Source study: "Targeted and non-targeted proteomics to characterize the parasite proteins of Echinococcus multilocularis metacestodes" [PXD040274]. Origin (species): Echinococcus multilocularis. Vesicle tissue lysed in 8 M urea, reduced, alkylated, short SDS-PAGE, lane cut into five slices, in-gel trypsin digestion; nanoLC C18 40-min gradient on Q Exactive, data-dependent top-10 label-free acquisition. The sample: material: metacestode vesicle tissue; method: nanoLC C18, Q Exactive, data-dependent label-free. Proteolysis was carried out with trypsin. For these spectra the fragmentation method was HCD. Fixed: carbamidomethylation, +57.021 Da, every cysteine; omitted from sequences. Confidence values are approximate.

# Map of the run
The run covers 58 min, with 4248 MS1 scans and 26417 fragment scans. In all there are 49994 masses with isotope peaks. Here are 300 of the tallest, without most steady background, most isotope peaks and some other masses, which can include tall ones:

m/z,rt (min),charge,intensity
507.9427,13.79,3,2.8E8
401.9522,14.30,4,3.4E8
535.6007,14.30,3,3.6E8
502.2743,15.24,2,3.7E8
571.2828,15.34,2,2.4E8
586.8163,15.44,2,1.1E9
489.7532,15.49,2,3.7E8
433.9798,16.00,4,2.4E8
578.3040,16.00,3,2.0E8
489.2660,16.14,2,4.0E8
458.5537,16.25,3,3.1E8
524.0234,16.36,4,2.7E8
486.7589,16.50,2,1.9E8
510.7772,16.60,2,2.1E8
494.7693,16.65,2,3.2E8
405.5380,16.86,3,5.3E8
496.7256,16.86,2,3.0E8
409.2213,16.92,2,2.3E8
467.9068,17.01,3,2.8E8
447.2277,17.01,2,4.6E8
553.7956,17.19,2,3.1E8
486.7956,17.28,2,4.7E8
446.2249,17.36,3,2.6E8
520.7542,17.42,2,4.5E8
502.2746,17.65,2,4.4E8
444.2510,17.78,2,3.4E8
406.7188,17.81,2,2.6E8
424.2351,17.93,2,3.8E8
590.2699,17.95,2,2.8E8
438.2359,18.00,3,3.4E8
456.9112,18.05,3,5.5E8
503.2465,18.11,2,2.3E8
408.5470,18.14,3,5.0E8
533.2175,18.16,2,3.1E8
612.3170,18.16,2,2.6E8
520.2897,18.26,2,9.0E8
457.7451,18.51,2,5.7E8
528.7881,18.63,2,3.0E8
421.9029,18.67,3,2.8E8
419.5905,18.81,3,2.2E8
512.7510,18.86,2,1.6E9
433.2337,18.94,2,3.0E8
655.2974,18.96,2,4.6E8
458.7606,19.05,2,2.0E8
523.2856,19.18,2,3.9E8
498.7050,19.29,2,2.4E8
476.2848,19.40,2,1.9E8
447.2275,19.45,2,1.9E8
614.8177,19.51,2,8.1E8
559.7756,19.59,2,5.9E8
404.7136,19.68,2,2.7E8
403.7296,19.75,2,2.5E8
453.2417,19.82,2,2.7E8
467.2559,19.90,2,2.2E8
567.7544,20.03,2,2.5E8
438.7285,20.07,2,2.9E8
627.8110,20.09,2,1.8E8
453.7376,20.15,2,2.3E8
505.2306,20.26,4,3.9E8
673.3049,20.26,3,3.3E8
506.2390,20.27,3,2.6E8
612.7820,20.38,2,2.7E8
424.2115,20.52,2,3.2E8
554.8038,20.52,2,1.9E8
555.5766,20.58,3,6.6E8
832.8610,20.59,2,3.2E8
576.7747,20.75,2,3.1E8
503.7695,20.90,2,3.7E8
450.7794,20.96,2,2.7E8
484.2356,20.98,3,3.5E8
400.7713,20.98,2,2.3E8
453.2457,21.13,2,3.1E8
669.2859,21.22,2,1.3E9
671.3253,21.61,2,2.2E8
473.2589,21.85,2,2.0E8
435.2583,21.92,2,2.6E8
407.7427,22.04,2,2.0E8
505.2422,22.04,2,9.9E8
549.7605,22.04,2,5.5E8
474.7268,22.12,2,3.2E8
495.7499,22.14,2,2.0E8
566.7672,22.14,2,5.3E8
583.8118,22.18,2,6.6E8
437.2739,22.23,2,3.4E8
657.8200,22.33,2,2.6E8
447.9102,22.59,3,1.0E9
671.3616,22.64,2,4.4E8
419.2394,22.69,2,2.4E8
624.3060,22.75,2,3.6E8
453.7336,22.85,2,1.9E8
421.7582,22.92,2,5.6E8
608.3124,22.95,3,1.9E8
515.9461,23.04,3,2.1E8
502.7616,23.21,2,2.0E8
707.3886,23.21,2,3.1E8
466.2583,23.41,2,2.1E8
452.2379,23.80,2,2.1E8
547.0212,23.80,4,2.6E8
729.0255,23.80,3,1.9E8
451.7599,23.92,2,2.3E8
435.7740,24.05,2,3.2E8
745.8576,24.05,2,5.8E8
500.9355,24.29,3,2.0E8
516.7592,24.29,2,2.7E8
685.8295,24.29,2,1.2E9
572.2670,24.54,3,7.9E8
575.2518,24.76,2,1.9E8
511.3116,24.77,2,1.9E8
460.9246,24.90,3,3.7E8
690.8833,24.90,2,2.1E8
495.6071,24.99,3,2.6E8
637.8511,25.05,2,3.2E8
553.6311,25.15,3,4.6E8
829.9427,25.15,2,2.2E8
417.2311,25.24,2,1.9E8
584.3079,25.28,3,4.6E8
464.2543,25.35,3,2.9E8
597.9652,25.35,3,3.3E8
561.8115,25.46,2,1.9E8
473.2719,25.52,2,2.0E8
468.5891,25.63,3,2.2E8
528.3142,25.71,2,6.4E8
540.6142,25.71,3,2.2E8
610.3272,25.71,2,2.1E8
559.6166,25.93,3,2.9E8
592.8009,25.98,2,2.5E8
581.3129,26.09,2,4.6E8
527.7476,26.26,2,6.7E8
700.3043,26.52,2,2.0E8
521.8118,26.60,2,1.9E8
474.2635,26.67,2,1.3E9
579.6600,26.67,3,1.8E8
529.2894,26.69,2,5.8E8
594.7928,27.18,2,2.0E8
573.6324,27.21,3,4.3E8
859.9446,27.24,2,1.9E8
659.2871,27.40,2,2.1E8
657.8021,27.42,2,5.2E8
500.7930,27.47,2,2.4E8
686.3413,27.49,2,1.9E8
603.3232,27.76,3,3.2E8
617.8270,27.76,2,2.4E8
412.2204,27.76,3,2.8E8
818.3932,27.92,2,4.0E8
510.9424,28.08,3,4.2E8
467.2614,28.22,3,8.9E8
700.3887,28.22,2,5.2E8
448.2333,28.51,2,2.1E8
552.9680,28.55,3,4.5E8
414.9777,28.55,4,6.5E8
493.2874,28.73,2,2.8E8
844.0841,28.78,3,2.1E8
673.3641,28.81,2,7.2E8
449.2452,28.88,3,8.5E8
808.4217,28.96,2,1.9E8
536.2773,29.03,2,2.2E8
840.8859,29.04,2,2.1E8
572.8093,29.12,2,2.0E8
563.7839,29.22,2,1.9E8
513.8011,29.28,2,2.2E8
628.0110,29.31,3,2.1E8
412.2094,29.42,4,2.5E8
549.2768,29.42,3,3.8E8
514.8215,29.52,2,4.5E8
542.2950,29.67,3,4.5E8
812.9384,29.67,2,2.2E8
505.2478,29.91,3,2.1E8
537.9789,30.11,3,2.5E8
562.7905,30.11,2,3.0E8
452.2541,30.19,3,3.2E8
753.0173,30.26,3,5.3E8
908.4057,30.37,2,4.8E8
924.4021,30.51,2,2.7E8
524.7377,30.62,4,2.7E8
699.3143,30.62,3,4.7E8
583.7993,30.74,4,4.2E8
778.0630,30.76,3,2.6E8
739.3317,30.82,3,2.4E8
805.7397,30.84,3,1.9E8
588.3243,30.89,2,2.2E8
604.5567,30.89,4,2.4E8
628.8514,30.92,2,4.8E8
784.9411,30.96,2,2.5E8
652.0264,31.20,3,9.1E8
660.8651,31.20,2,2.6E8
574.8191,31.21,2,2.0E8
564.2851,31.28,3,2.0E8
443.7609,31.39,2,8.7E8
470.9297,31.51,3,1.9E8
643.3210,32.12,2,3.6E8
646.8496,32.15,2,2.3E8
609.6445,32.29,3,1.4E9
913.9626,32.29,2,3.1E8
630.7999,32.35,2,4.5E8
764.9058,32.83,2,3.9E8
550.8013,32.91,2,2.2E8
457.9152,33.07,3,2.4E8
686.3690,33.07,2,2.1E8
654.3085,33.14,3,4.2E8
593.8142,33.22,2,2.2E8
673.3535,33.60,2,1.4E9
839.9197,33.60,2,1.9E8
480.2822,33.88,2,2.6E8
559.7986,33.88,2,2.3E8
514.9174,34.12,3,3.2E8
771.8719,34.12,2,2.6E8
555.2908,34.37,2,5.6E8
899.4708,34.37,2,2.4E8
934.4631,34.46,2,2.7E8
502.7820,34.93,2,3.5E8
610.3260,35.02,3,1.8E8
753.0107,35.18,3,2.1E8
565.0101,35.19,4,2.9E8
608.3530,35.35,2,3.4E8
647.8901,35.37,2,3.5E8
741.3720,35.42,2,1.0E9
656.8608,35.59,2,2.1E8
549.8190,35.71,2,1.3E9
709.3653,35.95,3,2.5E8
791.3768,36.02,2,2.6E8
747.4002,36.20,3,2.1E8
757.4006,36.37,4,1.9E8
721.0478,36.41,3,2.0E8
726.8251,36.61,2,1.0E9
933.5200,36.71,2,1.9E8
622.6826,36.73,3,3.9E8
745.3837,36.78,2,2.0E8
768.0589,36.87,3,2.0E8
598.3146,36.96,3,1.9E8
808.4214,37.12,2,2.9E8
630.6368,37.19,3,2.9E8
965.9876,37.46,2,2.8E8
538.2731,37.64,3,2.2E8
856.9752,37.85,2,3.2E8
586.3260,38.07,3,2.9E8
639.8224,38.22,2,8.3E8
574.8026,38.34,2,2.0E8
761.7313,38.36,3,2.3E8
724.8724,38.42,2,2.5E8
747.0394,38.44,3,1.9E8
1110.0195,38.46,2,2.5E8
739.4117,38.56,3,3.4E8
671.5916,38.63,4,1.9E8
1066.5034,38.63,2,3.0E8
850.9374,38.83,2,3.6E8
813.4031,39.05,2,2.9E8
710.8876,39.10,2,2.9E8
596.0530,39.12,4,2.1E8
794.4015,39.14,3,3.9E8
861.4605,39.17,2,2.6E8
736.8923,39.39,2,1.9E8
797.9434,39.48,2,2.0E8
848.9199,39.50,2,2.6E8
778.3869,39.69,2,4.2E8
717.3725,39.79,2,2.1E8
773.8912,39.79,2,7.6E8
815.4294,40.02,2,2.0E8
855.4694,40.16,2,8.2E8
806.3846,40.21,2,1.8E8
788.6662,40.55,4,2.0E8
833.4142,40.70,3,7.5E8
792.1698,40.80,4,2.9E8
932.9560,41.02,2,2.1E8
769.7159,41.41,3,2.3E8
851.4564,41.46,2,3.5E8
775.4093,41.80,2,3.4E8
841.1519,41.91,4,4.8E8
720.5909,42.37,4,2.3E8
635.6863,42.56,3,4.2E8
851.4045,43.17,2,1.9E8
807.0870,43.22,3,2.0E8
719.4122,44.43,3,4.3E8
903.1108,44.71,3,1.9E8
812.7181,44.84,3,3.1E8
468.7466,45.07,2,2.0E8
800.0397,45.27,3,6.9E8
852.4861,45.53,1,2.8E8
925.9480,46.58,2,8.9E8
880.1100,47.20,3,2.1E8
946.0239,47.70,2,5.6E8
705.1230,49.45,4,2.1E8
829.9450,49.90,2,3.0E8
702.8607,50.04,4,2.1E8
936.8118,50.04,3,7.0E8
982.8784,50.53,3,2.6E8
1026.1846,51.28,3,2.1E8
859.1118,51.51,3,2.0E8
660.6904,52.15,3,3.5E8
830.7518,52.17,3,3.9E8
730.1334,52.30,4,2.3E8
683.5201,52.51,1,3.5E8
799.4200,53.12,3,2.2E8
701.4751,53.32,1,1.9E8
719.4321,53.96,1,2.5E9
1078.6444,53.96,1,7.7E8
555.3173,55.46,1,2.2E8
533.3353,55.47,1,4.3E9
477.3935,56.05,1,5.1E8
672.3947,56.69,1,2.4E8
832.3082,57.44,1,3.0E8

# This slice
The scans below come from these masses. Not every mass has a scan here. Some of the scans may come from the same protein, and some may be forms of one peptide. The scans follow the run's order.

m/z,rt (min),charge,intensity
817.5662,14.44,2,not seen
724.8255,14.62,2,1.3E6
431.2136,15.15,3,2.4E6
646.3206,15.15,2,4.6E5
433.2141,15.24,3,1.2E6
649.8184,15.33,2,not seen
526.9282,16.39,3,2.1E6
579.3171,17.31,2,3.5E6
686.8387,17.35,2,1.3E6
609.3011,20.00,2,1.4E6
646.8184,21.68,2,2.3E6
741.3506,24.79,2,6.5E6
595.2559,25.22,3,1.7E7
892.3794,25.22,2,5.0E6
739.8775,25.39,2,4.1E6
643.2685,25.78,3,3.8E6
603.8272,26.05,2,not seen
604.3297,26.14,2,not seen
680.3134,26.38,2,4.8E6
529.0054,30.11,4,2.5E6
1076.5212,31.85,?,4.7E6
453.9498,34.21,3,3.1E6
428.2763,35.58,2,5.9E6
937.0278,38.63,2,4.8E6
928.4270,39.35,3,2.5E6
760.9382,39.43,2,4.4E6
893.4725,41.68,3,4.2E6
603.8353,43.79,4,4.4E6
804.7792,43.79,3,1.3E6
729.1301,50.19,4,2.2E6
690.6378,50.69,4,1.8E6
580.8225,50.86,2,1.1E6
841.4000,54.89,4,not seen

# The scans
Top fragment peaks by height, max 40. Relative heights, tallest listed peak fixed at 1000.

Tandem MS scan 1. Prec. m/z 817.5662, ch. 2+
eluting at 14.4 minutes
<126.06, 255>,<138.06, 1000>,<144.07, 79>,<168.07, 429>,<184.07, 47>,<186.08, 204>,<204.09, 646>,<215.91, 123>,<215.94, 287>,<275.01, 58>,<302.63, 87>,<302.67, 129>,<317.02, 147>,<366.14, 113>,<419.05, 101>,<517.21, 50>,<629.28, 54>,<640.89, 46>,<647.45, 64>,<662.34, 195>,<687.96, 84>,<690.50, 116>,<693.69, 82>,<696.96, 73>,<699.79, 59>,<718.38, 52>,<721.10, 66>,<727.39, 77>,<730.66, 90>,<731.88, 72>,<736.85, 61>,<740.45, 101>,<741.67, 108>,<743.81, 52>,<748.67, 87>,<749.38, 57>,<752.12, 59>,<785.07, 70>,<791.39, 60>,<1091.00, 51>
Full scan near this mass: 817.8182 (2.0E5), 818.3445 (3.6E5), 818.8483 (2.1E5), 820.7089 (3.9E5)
Peak identities: no ion series assigned
Best hit: unknown

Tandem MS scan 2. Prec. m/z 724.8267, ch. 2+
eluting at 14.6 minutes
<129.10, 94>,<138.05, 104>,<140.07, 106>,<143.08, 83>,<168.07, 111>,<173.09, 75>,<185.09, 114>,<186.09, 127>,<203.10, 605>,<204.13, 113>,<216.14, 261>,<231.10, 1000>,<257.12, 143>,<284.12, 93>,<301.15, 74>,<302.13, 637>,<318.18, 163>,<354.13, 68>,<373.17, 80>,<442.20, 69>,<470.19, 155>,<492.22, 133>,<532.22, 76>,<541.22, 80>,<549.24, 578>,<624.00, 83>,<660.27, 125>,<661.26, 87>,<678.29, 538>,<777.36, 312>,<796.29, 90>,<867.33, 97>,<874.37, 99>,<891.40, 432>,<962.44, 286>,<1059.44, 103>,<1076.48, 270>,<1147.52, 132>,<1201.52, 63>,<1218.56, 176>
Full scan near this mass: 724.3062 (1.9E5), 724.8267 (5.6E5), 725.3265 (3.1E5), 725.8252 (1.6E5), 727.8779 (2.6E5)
Peak identities: no ion series assigned
Best hit: no peptide assigned

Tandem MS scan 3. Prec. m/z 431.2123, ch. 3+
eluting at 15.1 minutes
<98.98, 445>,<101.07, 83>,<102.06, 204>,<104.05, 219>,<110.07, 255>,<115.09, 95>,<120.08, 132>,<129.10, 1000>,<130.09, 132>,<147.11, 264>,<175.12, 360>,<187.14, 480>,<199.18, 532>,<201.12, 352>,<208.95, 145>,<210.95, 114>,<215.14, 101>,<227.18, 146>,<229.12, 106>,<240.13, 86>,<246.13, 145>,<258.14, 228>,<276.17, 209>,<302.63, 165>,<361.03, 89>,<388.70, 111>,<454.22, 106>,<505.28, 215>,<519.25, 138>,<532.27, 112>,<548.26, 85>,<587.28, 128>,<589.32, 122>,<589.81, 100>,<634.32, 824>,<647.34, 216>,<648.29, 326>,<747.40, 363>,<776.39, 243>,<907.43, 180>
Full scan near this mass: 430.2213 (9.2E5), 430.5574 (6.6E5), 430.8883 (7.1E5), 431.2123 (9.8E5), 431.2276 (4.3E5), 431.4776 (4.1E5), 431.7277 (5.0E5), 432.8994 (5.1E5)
Peak identities: 175.12: y1; 276.17: y2; 519.25: y4; 648.29: y5; 776.39: y6; 388.70: y6++; 907.43: y7; 454.22: y7++; 532.27: y9++; 229.12: b2; 201.12: a2; 258.14: a3; 102.06: immonium E; 104.05: immonium M
Best hit: VEGVMKENETR
Match confidence: 90%

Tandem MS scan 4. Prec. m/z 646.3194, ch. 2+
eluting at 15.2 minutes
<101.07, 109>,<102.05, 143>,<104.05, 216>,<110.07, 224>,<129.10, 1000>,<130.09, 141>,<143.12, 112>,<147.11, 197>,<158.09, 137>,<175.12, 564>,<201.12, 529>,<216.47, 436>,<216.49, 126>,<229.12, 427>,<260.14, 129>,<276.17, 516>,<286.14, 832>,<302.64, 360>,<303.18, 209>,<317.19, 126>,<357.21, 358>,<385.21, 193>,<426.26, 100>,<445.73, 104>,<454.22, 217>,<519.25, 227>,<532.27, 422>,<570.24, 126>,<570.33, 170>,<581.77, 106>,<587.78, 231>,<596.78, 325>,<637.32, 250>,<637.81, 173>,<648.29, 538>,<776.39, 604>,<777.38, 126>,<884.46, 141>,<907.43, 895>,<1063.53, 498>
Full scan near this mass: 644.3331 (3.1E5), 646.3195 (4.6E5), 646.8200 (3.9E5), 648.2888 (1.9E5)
Same neutral mass as scan 3, at another charge and at about the same time. The peaks in common include scan 3's y1, y2, y4, y5, y6, y7, y7++ and y9++.
Peak identities: 175.12: y1; 276.17: y2; 519.25: y4; 648.29: y5; 776.39: y6; 907.43: y7; 454.22: y7++; 1063.53: y9; 532.27: y9++; 596.78: y10++; 229.12: b2; 286.14: b3; 385.21: b4; 158.09: y1-NH3; 587.78: y10-H2O++; 201.12: a2; 357.21: a4; 260.14: internal MK; 102.05: immonium E; 104.05: immonium M
Best hit: VEGVMKENETR
Match confidence: 99%

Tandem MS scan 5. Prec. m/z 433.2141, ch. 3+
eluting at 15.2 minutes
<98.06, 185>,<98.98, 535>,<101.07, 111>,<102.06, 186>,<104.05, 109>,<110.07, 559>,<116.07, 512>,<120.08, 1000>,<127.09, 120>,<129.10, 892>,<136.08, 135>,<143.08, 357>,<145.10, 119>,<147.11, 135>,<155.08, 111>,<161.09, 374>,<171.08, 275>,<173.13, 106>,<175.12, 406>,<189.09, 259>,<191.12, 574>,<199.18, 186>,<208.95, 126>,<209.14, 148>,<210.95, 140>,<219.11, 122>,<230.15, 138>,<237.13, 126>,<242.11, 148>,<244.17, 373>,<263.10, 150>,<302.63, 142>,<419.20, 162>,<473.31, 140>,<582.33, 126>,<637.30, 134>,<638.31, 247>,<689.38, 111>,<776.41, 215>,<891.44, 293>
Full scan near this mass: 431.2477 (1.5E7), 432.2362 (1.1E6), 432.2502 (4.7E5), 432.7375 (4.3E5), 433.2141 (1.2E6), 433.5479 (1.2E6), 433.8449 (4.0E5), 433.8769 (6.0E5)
Peak identities: 147.11: y1; 244.17: y2; 473.31: y4; 689.38: y6; 776.41: y7; 891.44: y8; 189.09: b2; 129.10: y1-H2O; 171.08: b2-H2O; 242.11: b3-H2O; 161.09: a2; 102.06: immonium E; 120.08: immonium F
Best hit: STAFDSSETKPK
Match confidence: 99%

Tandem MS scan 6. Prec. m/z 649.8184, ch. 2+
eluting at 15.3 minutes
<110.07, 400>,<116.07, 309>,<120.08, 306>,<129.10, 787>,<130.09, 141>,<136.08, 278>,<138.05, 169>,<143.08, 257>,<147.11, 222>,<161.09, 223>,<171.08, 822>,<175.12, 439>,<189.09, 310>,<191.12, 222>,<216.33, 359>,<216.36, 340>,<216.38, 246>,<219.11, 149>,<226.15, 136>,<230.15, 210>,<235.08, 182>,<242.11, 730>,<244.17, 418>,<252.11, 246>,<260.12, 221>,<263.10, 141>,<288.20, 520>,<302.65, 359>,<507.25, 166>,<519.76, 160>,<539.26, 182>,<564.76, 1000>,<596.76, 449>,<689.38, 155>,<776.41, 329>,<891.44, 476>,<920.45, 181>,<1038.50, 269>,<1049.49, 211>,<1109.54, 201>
Peak identities: 147.11: y1; 244.17: y2; 689.38: y6; 776.41: y7; 891.44: y8; 1038.50: y9; 519.76: y9++; 1109.54: y10; 189.09: b2; 260.12: b3; 129.10: y1-H2O; 130.09: y1-NH3; 226.15: y2-H2O; 171.08: b2-H2O; 242.11: b3-H2O; 161.09: a2; 120.08: immonium F
Best hit: STAFDSSETKPK with an M+1 precursor
Match confidence: 99%

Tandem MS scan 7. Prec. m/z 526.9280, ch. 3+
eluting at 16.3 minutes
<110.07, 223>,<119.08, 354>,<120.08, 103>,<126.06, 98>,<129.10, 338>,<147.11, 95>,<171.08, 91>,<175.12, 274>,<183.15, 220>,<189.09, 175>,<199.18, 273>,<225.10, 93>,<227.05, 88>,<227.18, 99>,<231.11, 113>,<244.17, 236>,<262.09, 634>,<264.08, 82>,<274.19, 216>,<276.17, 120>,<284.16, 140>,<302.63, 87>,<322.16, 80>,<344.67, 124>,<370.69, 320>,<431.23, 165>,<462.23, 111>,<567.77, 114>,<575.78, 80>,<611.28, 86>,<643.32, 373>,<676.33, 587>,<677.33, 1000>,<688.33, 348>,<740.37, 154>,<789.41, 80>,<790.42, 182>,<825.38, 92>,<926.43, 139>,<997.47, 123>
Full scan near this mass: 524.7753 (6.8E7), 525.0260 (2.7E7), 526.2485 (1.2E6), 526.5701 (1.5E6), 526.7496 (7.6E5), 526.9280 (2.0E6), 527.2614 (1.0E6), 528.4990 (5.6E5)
Peak identities: 175.12: y1; 276.17: y2; 462.23: y4; 688.33: y6; 344.67: y6++; 825.38: y7; 926.43: y8; 997.47: y9; 567.77: y10++; 611.28: y11++; 227.18: b2; 199.18: a2; 110.07: immonium H
Best hit: ILMSHATHPEEGTR
Match confidence: 99%

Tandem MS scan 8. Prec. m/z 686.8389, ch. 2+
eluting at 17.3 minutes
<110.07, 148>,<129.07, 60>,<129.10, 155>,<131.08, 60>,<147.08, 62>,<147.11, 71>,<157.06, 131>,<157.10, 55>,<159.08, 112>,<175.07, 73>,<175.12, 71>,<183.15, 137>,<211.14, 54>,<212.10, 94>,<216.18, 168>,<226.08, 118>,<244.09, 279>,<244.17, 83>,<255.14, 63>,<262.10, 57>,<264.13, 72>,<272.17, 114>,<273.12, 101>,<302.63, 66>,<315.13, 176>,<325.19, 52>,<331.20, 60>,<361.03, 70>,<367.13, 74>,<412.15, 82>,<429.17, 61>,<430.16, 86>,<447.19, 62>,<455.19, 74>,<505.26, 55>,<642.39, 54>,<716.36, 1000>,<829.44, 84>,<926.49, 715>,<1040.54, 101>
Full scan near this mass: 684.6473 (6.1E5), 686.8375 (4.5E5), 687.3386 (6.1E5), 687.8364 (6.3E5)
Peak identities: 147.11: y1; 244.17: y2; 331.20: y3; 505.26: y5; 716.36: y7; 829.44: y8; 926.49: y9; 1040.54: y10; 175.07: b2; 262.10: b3; 447.19: b5; 129.10: y1-H2O; 157.06: b2-H2O; 244.09: b3-H2O; 315.13: b4-H2O; 429.17: b5-H2O; 430.16: b5-NH3; 147.08: a2; 131.08: internal SA-CO; 159.08: internal SA; 183.15: internal PI-CO; 211.14: internal PI; 212.10: internal NP; 273.12: internal SAN; 325.19: internal NPI
Best hit: SSSANPIPNSSSPK
Match confidence: 99%

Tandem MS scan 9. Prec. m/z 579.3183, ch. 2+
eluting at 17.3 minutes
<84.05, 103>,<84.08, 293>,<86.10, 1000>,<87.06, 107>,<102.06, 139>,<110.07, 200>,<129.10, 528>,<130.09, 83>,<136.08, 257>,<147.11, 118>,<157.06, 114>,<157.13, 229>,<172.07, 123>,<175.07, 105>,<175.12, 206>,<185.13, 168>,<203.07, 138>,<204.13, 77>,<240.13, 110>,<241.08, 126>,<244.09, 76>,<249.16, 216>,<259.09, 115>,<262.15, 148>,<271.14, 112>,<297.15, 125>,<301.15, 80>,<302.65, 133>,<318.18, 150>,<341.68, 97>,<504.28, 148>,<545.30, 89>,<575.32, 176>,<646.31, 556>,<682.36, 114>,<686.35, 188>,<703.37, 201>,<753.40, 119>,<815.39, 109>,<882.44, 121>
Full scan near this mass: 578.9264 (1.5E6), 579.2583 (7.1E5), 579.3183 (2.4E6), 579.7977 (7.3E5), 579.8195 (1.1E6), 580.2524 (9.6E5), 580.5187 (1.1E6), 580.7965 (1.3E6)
Peak identities: 147.11: y1; 204.13: y2; 318.18: y3; 504.28: y5; 575.32: y6; 703.37: y7; 185.13: b2; 129.10: y1-H2O; 130.09: y1-NH3; 301.15: y3-NH3; 686.35: y7-NH3; 157.13: a2; 271.14: internal NGV; 84.05: immonium Q-NH3; 84.08: immonium K-NH3; 86.10: immonium L/I; 87.06: immonium N
Best hit: LANGVQASVNGK
Match confidence: 99%
Likely also present: LYEAHEIQR/2 at m/z 579.80, with 175.12: y1; 545.30: y4; 682.36: y5; 753.40: y6; 882.44: y7

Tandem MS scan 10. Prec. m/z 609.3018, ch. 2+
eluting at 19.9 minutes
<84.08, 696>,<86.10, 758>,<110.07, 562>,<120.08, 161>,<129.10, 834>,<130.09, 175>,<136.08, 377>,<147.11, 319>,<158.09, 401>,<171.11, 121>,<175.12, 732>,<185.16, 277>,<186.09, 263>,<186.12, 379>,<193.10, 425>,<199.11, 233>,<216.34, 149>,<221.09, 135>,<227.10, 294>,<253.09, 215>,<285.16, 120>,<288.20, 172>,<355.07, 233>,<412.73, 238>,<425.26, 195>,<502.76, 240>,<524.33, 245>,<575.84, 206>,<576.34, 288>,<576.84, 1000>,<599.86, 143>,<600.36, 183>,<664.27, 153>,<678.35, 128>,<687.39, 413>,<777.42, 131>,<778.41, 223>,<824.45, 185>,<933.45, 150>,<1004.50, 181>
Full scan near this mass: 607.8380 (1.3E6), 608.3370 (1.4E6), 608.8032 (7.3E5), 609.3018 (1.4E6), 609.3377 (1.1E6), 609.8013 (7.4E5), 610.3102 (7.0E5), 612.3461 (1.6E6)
Peak identities: 175.12: y1; 288.20: y2; 425.26: y3; 524.33: y4; 687.39: y5; 824.45: y6; 412.73: y6++; 221.09: b2; 158.09: y1-NH3; 193.10: a2; 86.10: immonium L/I; 110.07: immonium H; 136.08: immonium Y
Best hit: GYGDHYVHLR with an M+1 precursor
Match confidence: 90%

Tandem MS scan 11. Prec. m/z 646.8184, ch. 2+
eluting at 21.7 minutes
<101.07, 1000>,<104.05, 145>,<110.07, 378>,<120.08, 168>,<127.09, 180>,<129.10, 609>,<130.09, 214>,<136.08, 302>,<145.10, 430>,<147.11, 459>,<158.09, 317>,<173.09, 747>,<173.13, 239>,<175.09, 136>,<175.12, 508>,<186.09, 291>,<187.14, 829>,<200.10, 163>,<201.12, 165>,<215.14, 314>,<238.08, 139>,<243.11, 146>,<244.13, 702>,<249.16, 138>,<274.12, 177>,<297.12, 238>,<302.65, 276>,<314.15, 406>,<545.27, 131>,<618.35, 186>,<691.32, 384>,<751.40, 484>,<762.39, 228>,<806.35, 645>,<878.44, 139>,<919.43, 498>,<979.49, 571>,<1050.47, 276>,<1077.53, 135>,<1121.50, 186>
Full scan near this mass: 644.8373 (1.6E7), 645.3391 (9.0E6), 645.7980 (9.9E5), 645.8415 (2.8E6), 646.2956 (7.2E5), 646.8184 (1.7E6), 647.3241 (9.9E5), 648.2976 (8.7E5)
Peak identities: 147.11: y1; 751.40: y7; 979.49: y9; 186.09: b2; 314.15: b3; 129.10: y1-H2O; 130.09: y1-NH3; 201.12: y2-NH3; 545.27: y10-H2O++; 297.12: b3-NH3; 158.09: a2; 101.07: immonium Q; 104.05: immonium M; 136.08: immonium Y
Best hit: NAQPMPYSSVAK
Match confidence: 90%

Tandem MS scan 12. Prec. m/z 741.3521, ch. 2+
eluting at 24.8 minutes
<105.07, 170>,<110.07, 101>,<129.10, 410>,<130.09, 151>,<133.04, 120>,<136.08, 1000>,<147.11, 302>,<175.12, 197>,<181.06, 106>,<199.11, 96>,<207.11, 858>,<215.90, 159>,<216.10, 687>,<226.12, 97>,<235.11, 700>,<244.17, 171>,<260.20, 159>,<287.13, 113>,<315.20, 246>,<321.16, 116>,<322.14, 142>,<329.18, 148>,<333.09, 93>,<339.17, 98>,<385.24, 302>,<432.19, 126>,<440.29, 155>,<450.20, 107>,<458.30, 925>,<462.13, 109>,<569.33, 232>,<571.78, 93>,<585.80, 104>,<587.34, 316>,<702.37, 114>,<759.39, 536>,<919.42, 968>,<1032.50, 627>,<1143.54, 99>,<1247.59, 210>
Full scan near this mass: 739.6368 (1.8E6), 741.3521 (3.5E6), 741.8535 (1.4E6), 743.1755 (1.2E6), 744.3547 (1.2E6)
Peak identities: 147.11: y1; 260.20: y2; 458.30: y4; 587.34: y5; 702.37: y6; 759.39: y7; 919.42: y8; 1032.50: y9; 1247.59: y11; 235.11: b2; 322.14: b3; 450.20: b4; 129.10: y1-H2O; 130.09: y1-NH3; 440.29: y4-H2O; 569.33: y5-H2O; 1143.54: y10-NH3; 571.78: y10-H2O++; 432.19: b4-H2O; 207.11: a2; 199.11: internal PT; 216.10: internal SQ; 287.13: internal ASQ; 329.18: internal SQL; 333.09: internal CGD; 462.13: internal CGDE; 133.04: immonium C(cam); 136.08: immonium Y
Best hit: YASQLCGDEPTLK
Match confidence: 99%

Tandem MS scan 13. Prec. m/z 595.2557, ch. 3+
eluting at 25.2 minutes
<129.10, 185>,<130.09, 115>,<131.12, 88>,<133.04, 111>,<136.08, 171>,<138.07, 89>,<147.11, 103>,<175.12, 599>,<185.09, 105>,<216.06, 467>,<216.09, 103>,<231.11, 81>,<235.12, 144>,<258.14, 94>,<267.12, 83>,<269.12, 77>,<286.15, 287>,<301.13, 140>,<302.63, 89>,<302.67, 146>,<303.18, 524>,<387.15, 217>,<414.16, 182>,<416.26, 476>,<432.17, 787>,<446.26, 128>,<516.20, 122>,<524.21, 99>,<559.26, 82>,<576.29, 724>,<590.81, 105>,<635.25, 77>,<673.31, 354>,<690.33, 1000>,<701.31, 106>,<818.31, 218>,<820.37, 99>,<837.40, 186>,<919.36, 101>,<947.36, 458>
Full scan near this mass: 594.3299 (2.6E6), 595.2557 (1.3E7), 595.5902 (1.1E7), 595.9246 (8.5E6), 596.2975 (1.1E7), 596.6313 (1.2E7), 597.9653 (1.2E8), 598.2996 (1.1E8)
Peak identities: 175.12: y1; 303.18: y2; 416.26: y3; 576.29: y4; 690.33: y5; 837.40: y6; 432.17: b3; 818.31: b7; 947.36: b8; 286.15: y2-NH3; 559.26: y4-NH3; 673.31: y5-NH3; 414.16: b3-H2O; 267.12: a2; 919.36: a8; 185.09: internal PS; 235.12: internal HP; 301.13: internal YH; 387.15: internal PSSD; 133.04: immonium C(cam); 136.08: immonium Y
Best hit: MYHPSSDEFNCIQR
Match confidence: 99%

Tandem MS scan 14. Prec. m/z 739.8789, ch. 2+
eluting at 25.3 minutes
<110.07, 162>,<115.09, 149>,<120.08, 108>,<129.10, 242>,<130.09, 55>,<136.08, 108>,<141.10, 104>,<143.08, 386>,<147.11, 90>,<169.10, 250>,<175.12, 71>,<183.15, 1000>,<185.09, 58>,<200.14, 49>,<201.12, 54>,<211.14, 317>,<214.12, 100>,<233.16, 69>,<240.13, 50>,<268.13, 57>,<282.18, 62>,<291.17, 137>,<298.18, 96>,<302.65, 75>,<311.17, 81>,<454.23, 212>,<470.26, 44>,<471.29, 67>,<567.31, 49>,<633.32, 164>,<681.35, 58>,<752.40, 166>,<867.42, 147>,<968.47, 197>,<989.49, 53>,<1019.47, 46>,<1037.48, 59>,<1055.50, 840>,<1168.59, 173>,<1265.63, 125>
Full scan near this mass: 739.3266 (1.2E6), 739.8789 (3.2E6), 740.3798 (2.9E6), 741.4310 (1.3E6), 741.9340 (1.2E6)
Peak identities: 147.11: y1; 291.17: y3; 454.23: y4; 567.31: y5; 681.35: y6; 752.40: y7; 867.42: y8; 968.47: y9; 1055.50: y10; 1168.59: y11; 1265.63: y12; 633.32: y12++; 143.08: b2; 214.12: b3; 311.17: b4; 129.10: y1-H2O; 130.09: y1-NH3; 1037.48: y10-H2O; 115.09: a2; 141.10: internal AP-CO; 169.10: internal AP; 183.15: internal PI-CO; 201.12: internal IS; 211.14: internal PI; 240.13: internal AAP; 282.18: internal API; 298.18: internal PIS; 136.08: immonium Y
Best hit: AAAPISTDANLYGSK
Match confidence: 99%

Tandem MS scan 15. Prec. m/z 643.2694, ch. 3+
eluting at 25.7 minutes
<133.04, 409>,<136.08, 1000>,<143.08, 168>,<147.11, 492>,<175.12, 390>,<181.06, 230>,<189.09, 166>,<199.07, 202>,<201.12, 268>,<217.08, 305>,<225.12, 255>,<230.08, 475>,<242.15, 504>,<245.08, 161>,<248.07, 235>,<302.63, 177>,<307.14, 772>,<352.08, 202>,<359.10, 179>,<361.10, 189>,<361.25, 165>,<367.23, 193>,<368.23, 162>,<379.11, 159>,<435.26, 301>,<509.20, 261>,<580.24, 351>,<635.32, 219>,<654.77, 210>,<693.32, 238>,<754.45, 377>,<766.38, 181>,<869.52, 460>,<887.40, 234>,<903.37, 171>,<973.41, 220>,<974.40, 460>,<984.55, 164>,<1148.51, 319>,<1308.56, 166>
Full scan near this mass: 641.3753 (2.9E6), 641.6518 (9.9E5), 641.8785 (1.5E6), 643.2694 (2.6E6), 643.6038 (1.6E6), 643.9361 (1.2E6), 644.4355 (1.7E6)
Peak identities: 147.11: y1; 307.14: y2; 509.20: y4; 580.24: y5; 693.32: y6; 887.40: y8; 1148.51: y11; 1308.56: y12; 654.77: y12++; 242.15: b2; 225.12: b2-NH3; 361.10: internal CSM-H2O; 379.11: internal CSM; 133.04: immonium C(cam)
Best hit: IQCSMCGGFGHLASDCK
Match confidence: 99%

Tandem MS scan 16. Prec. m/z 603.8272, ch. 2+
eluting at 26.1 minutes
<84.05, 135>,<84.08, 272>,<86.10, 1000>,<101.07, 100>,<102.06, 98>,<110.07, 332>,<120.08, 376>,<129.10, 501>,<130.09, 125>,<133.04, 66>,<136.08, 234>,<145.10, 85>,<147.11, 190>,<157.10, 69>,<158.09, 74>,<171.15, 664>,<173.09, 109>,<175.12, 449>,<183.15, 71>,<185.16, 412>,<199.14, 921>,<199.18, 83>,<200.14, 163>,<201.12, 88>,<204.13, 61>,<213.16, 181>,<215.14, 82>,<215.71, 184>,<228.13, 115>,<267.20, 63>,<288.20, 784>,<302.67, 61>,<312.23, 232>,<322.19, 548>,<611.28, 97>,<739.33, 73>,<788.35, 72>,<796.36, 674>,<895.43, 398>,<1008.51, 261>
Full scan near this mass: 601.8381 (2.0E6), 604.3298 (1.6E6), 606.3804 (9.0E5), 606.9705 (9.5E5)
Peak identities: 175.12: y1; 322.19: y2; 611.28: y5; 739.33: y6; 796.36: y7; 895.43: y8; 1008.51: y9; 199.14: b2; 312.23: b3; 158.09: y1-NH3; 171.15: a2; 129.10: internal VG-CO; 157.10: internal VG; 185.16: internal VI-CO; 213.16: internal VI; 84.05: immonium Q-NH3; 86.10: immonium L/I; 101.07: immonium Q; 120.08: immonium F
Best hit: VVIVGQSSDFR
Match confidence: 99%

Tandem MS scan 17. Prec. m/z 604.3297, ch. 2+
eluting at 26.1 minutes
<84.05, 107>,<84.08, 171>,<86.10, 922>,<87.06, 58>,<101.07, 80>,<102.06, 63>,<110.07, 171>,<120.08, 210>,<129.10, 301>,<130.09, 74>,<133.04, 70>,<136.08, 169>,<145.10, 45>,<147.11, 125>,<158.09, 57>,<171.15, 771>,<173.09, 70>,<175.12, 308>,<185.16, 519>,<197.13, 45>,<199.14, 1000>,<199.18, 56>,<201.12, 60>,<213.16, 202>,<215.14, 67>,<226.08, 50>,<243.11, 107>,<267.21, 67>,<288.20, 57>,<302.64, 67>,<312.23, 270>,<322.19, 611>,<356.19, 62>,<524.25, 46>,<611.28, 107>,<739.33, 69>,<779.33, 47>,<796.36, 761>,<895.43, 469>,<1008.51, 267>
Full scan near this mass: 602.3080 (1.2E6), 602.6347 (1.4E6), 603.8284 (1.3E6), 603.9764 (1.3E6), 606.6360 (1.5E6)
Peak identities: 175.12: y1; 322.19: y2; 524.25: y4; 611.28: y5; 739.33: y6; 796.36: y7; 895.43: y8; 1008.51: y9; 199.14: b2; 312.23: b3; 158.09: y1-NH3; 779.33: y7-NH3; 171.15: a2; 185.16: internal VI-CO; 213.16: internal VI; 84.05: immonium Q-NH3; 86.10: immonium L/I; 101.07: immonium Q; 120.08: immonium F
Best hit: VVIVGQSSDFR with an M+1 precursor
Match confidence: 99%

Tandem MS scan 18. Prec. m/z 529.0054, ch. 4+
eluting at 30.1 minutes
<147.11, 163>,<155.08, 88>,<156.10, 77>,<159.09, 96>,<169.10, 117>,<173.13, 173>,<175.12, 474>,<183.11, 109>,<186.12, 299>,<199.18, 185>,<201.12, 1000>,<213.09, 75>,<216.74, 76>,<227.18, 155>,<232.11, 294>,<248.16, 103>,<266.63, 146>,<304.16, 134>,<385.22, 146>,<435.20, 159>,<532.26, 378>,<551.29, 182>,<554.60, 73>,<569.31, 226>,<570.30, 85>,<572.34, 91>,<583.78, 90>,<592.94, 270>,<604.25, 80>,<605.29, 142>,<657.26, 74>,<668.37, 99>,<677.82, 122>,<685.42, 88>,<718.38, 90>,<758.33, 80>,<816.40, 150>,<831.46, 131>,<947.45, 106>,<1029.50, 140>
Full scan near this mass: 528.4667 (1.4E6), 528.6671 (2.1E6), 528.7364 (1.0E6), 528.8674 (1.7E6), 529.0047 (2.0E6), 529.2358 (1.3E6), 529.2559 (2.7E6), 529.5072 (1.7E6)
Peak identities: 175.12: y1; 304.16: y2; 435.20: y3; 532.26: y4; 266.63: y4++; 816.40: y7; 947.45: y8; 385.22: b3; 569.31: b5; 668.37: b6; 1029.50: b9; 583.78: b10++; 677.82: b12++; 551.29: b5-H2O
Best hit: LRDPSVTMEHMGINPMER
Match confidence: 99%

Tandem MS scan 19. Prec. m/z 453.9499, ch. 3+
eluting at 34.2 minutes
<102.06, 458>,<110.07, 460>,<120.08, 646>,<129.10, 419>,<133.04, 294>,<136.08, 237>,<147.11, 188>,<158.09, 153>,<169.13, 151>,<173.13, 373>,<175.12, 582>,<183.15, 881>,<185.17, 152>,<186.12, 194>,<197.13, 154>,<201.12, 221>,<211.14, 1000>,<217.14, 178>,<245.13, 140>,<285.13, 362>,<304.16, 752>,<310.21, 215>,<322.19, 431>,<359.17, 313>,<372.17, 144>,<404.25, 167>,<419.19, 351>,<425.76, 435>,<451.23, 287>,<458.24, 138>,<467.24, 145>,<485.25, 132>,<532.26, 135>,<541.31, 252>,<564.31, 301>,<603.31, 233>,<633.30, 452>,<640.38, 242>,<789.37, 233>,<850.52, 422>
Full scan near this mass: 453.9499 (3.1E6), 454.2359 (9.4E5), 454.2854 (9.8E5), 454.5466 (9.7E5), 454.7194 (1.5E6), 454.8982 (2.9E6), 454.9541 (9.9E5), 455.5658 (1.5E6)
Peak identities: 147.11: y1; 404.25: y4; 541.31: y5; 640.38: y6; 850.52: y8; 425.76: y8++; 201.12: b2; 129.10: y1-H2O; 173.13: a2; 310.21: internal PLV; 110.07: immonium H
Best hit: LSPLVPIVHGLSK
Match confidence: 99%
Likely also present: IMNVIGEAIDER/3 at m/z 453.90, with 175.12: y1; 245.13: b2; 304.16: y2; 359.17: b3; 419.19: y3; 458.24: b4; 603.31: y5; 789.37: y7

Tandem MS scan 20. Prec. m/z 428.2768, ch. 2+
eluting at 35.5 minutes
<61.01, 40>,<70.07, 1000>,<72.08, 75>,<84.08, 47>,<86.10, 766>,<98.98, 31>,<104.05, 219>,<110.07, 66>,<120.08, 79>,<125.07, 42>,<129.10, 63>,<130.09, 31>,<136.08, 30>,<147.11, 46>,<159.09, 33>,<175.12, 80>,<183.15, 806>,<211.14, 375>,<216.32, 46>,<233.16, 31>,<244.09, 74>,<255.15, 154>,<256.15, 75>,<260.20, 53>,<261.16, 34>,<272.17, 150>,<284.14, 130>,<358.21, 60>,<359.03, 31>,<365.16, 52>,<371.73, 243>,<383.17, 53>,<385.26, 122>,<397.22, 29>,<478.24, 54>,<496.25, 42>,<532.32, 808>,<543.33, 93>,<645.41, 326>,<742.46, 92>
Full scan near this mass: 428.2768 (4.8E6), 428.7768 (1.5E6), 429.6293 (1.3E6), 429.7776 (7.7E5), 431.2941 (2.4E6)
Peak identities: 175.12: y1; 272.17: y2; 385.26: y3; 532.32: y4; 645.41: y5; 742.46: y6; 371.73: y6++; 211.14: b2; 255.15: y2-NH3; 183.15: a2; 233.16: internal IF-CO; 261.16: internal IF; 358.21: internal PIF; 70.07: immonium P; 86.10: immonium L/I; 120.08: immonium F
Best hit: LPIFLPR
Match confidence: 99%

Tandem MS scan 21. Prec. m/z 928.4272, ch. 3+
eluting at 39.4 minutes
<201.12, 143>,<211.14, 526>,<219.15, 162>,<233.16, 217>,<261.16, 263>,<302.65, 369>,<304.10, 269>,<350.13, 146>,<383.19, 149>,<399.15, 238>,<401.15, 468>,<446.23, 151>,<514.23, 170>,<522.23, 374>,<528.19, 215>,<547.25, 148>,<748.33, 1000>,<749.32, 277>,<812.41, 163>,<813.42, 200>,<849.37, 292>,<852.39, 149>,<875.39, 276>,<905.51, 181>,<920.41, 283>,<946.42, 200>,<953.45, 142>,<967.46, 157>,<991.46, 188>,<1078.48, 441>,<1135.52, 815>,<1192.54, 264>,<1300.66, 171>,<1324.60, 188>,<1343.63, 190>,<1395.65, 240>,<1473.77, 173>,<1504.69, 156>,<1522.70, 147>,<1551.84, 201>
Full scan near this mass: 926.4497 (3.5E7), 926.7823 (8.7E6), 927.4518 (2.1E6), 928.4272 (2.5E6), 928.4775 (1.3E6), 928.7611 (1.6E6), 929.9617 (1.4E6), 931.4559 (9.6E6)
Peak identities: 522.23: y4; 748.33: y6; 849.37: y7; 920.41: y8; 991.46: y9; 1078.48: y10; 1395.65: y13; 1135.52: y21++; 304.10: b3; 401.15: b4; 514.23: b5; 211.14: internal PI; 528.19: internal PGEDE
Best hit: DGMPIPGEDEPLHAFVSAATPESCQK
Match confidence: 90%

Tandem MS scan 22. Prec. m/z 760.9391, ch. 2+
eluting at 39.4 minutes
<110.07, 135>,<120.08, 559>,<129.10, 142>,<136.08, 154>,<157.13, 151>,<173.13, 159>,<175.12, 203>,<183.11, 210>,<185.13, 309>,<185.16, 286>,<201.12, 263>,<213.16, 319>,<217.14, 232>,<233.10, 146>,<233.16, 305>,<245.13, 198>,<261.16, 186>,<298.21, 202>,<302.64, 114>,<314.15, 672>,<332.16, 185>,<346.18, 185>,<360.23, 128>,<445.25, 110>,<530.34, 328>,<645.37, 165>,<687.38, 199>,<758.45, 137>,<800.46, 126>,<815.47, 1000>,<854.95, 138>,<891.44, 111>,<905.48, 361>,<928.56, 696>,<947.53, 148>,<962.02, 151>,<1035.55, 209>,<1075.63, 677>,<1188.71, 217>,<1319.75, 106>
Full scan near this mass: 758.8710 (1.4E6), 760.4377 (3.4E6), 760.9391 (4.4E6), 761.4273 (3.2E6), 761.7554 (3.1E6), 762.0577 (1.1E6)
Peak identities: 530.34: y4; 645.37: y5; 758.45: y6; 815.47: y7; 928.56: y8; 1075.63: y9; 1188.71: y10; 1319.75: y11; 201.12: b2; 332.16: b3; 445.25: b4; 687.38: b12++; 129.10: y1-H2O; 183.11: b2-H2O; 314.15: b3-H2O; 173.13: a2; 217.14: internal ML-CO; 233.10: internal TM; 233.16: internal LF-CO; 245.13: internal ML; 261.16: internal LF; 346.18: internal TML; 120.08: immonium F
Best hit: VTMLFLGLDNIRK with an M+1 precursor
Match confidence: 90%

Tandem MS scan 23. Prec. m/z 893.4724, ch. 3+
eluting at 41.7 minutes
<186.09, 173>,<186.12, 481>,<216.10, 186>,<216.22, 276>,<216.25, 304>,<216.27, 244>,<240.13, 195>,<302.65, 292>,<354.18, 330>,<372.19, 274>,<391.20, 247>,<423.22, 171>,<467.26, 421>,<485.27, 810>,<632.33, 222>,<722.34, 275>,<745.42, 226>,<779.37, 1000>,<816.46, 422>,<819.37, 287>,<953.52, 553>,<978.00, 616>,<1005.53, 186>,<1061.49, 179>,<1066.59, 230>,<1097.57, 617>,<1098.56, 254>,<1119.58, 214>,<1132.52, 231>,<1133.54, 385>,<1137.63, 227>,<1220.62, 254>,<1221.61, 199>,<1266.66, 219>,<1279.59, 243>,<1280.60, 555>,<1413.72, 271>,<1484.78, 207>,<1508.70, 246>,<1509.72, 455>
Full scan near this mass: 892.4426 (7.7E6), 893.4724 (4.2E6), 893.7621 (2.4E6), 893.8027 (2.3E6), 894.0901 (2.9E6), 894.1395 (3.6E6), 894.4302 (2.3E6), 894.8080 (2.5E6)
Peak identities: no ion series assigned
Best hit: none found

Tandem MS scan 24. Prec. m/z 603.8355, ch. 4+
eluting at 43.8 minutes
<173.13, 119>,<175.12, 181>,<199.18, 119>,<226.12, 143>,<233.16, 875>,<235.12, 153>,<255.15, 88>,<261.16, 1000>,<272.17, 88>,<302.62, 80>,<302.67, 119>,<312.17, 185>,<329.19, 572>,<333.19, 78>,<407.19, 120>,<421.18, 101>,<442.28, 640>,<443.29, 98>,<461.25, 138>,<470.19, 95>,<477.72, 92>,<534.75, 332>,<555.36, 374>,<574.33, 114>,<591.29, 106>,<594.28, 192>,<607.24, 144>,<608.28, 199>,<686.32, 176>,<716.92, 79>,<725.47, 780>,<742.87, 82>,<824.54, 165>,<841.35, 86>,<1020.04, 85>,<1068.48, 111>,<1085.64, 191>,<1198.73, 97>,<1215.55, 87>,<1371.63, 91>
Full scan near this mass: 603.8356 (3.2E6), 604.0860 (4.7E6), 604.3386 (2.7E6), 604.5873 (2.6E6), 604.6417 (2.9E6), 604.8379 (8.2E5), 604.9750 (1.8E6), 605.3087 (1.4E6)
Peak identities: 175.12: y1; 272.17: y2; 329.19: y3; 442.28: y4; 555.36: y5; 725.47: y7; 824.54: y8; 1085.64: y10; 1198.73: y11; 716.92: y13++; 1020.04: y18++; 261.16: b2; 255.15: y2-NH3; 312.17: y3-NH3; 233.16: a2; 226.12: internal PQ; 235.12: internal HP; 470.19: internal PQED; 607.24: internal PQEDH
Best hit: IFIPQEDHPHINFVGLLIGPR
Match confidence: 99%

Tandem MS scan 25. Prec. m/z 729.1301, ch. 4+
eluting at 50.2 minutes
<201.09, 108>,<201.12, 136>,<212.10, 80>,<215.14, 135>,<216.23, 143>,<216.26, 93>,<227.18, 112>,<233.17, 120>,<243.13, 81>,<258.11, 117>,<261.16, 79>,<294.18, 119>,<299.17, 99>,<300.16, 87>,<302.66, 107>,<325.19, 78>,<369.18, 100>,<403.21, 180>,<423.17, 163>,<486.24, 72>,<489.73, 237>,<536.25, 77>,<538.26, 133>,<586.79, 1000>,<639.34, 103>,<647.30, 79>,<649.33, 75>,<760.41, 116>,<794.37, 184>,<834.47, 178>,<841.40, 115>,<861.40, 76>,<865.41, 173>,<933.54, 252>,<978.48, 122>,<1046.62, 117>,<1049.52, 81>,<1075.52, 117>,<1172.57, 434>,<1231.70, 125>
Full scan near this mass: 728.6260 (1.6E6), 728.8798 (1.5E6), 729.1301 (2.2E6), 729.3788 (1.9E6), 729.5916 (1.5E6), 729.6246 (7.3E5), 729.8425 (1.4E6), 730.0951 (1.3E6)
Peak identities: 403.21: y3; 639.34: y5; 841.40: y7; 489.73: y8++; 1075.52: y9; 538.26: y9++; 1172.57: y10; 586.79: y10++; 300.16: b3; 486.24: b4; 369.18: y6-NH3++; 201.09: internal AE; 201.12: internal SL; 215.14: internal IT; 243.13: internal IE; 258.11: internal AEG; 294.18: internal VPP
Best hit: ADIWSLGITAIELAEGVPPHSDVHPMR with an M+2 precursor
Match confidence: 90%

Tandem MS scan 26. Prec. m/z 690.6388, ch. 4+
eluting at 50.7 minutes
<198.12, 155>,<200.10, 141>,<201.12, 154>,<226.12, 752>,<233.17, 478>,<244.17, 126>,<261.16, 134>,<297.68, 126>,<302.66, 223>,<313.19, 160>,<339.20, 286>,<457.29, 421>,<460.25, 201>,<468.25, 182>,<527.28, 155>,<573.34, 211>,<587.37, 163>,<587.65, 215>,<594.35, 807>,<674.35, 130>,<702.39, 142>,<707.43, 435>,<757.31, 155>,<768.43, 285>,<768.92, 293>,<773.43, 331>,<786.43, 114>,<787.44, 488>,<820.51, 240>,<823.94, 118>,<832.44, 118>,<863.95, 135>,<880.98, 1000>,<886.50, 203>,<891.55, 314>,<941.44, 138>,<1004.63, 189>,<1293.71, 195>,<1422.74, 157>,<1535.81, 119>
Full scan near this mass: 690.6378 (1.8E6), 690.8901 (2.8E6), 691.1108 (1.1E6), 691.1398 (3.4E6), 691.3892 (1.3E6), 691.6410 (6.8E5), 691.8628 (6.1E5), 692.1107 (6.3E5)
Peak identities: 244.17: y2; 457.29: y4; 594.35: y5; 297.68: y5++; 707.43: y6; 820.51: y7; 891.55: y8; 1004.63: y9; 1293.71: y11; 1422.74: y12; 768.43: y13++; 880.98: y15++; 587.65: y15+++; 261.16: b2; 460.25: b5; 573.34: b6; 787.44: b8; 886.50: b9; 823.94: y14-NH3++; 233.17: a2; 198.12: internal PQ-CO; 200.10: internal GAA; 226.12: internal PQ; 313.19: internal IGAA; 339.20: internal IPQ; 468.25: internal PQLE; 757.31: internal PQLECE; 768.92: y13++ 13C
Best hit: FIGAALVDVIPQLECELALIHGRPK
Match confidence: 99%

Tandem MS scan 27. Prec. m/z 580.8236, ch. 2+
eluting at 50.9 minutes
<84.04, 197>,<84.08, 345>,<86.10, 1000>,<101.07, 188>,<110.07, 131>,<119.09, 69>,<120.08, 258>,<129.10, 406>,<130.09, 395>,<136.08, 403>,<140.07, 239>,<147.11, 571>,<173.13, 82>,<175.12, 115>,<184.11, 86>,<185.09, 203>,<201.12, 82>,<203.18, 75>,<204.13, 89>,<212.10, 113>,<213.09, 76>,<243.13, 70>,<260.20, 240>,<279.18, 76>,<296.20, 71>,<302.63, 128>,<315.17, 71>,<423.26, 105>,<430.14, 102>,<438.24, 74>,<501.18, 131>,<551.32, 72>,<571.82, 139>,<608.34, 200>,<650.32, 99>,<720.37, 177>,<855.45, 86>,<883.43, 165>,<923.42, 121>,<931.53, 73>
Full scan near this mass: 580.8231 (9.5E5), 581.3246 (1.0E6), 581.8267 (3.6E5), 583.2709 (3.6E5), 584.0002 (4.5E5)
Peak identities: no ion series assigned
Best hit: not identified

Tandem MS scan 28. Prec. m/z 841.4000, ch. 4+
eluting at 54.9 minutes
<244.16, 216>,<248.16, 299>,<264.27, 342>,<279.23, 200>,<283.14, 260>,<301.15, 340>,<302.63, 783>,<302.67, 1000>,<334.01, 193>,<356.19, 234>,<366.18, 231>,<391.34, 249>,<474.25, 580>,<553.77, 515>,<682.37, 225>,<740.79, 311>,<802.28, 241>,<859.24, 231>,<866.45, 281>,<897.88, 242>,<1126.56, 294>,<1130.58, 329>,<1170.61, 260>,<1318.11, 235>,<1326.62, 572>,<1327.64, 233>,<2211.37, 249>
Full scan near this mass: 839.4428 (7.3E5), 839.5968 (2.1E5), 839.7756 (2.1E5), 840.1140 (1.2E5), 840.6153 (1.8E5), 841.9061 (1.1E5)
Peak identities: no ion series assigned
Best hit: unassigned

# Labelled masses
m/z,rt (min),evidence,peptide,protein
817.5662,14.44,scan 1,not assigned,-
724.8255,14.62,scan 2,not assigned,-
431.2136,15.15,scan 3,VEGVMKENETR,Tubulin--tyrosine ligase-like protein 9 (A0A068YGG9)
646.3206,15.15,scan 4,VEGVMKENETR,Tubulin--tyrosine ligase-like protein 9 (A0A068YGG9)
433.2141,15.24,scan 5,STAFDSSETKPK,Galectin carbohydrate recognition domain (A0A087W1R9)
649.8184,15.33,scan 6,STAFDSSETKPK with an M+1 precursor,Galectin carbohydrate recognition domain (A0A087W1R9)
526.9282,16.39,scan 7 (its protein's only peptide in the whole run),ILMSHATHPEEGTR,Cullin associated NEDD8 dissociated protein 1 (A0A068XWA3) (rests on one peptide)
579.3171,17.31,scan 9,LANGVQASVNGK,Tubulin--tyrosine ligase-like protein 9 (A0A068YGG9)
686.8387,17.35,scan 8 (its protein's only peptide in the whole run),SSSANPIPNSSSPK,non-specific serine/threonine protein kinase (A0A068XXQ9) (rests on one peptide)
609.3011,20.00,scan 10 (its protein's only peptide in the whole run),GYGDHYVHLR with an M+1 precursor,Protein tumorous imaginal discs (A0A068YC75) (rests on one peptide)
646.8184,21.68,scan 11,NAQPMPYSSVAK,Galectin carbohydrate recognition domain (A0A087W1R9)
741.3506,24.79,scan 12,YASQLCGDEPTLK,Galectin carbohydrate recognition domain (A0A087W1R9)
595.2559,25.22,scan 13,MYHPSSDEFNCIQR,"Glutathione S-transferase 3, mitochondrial (A0A068Y9K2)"
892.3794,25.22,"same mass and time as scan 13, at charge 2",MYHPSSDEFNCIQR,"Glutathione S-transferase 3, mitochondrial (A0A068Y9K2)"
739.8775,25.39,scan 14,AAAPISTDANLYGSK,Galectin carbohydrate recognition domain (A0A087W1R9)
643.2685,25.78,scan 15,IQCSMCGGFGHLASDCK,Branchpoint-bridging protein (A0A068Y7E6)
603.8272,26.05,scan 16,VVIVGQSSDFR,Galectin carbohydrate recognition domain (A0A087W1R9)
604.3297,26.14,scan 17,VVIVGQSSDFR with an M+1 precursor,Galectin carbohydrate recognition domain (A0A087W1R9)
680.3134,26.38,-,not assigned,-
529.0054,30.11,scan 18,LRDPSVTMEHMGINPMER,Branchpoint-bridging protein (A0A068Y7E6)
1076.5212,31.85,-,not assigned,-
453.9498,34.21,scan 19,LSPLVPIVHGLSK,Basement membrane specific heparan sulfate (A0A068Y0Z0)
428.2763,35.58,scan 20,LPIFLPR,"Glutathione S-transferase 3, mitochondrial (A0A068Y9K2)"
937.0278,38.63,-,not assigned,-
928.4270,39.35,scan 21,DGMPIPGEDEPLHAFVSAATPESCQK,Branchpoint-bridging protein (A0A068Y7E6)
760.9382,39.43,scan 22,VTMLFLGLDNIRK with an M+1 precursor,"Aspartate--tRNA ligase, cytoplasmic (A0A068YAA8)"
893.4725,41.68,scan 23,not assigned,-
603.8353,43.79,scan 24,IFIPQEDHPHINFVGLLIGPR,Branchpoint-bridging protein (A0A068Y7E6)
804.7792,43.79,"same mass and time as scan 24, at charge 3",IFIPQEDHPHINFVGLLIGPR,Branchpoint-bridging protein (A0A068Y7E6)
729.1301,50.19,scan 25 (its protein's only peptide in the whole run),ADIWSLGITAIELAEGVPPHSDVHPMR with an M+2 precursor,non-specific serine/threonine protein kinase (A0A068XXQ9) (rests on one peptide)
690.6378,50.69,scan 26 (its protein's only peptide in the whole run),FIGAALVDVIPQLECELALIHGRPK,Trimethylguanosine synthase (A0A068YC22) (rests on one peptide)
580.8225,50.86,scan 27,not assigned,-
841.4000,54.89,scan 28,not assigned,-

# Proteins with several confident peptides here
- Scans 3, 4 and 9: 2 peptides of Tubulin--tyrosine ligase-like protein 9 (EmuJ_001013400, A0A068YGG9). These scans cover residues 446-456 and 539-550 of its 910 residues.
- Scans 5, 6, 11, 12, 14, 16 and 17: 5 peptides of Galectin carbohydrate recognition domain (EmuJ_000226500, A0A087W1R9). These scans cover residues 816-827, 869-883, 1009-1021, 1116-1127 and 1202-1212 of its 1291 residues.
- Scans 8 and 25: 2 peptides of non-specific serine/threonine protein kinase (EmuJ_000423200, A0A068XXQ9). These scans cover residues 190-216 and 462-475 of its 558 residues.
- Scans 13 and 20: 2 peptides of Glutathione S-transferase 3, mitochondrial (EmuJ_000886800, A0A068Y9K2). These scans cover residues 15-21 and 58-71 of its 206 residues.
- Scans 15, 18, 21 and 24: 4 peptides of Branchpoint-bridging protein (A0A068Y7E6). These scans cover residues 152-172, 204-229 and 289-323 of its 512 residues.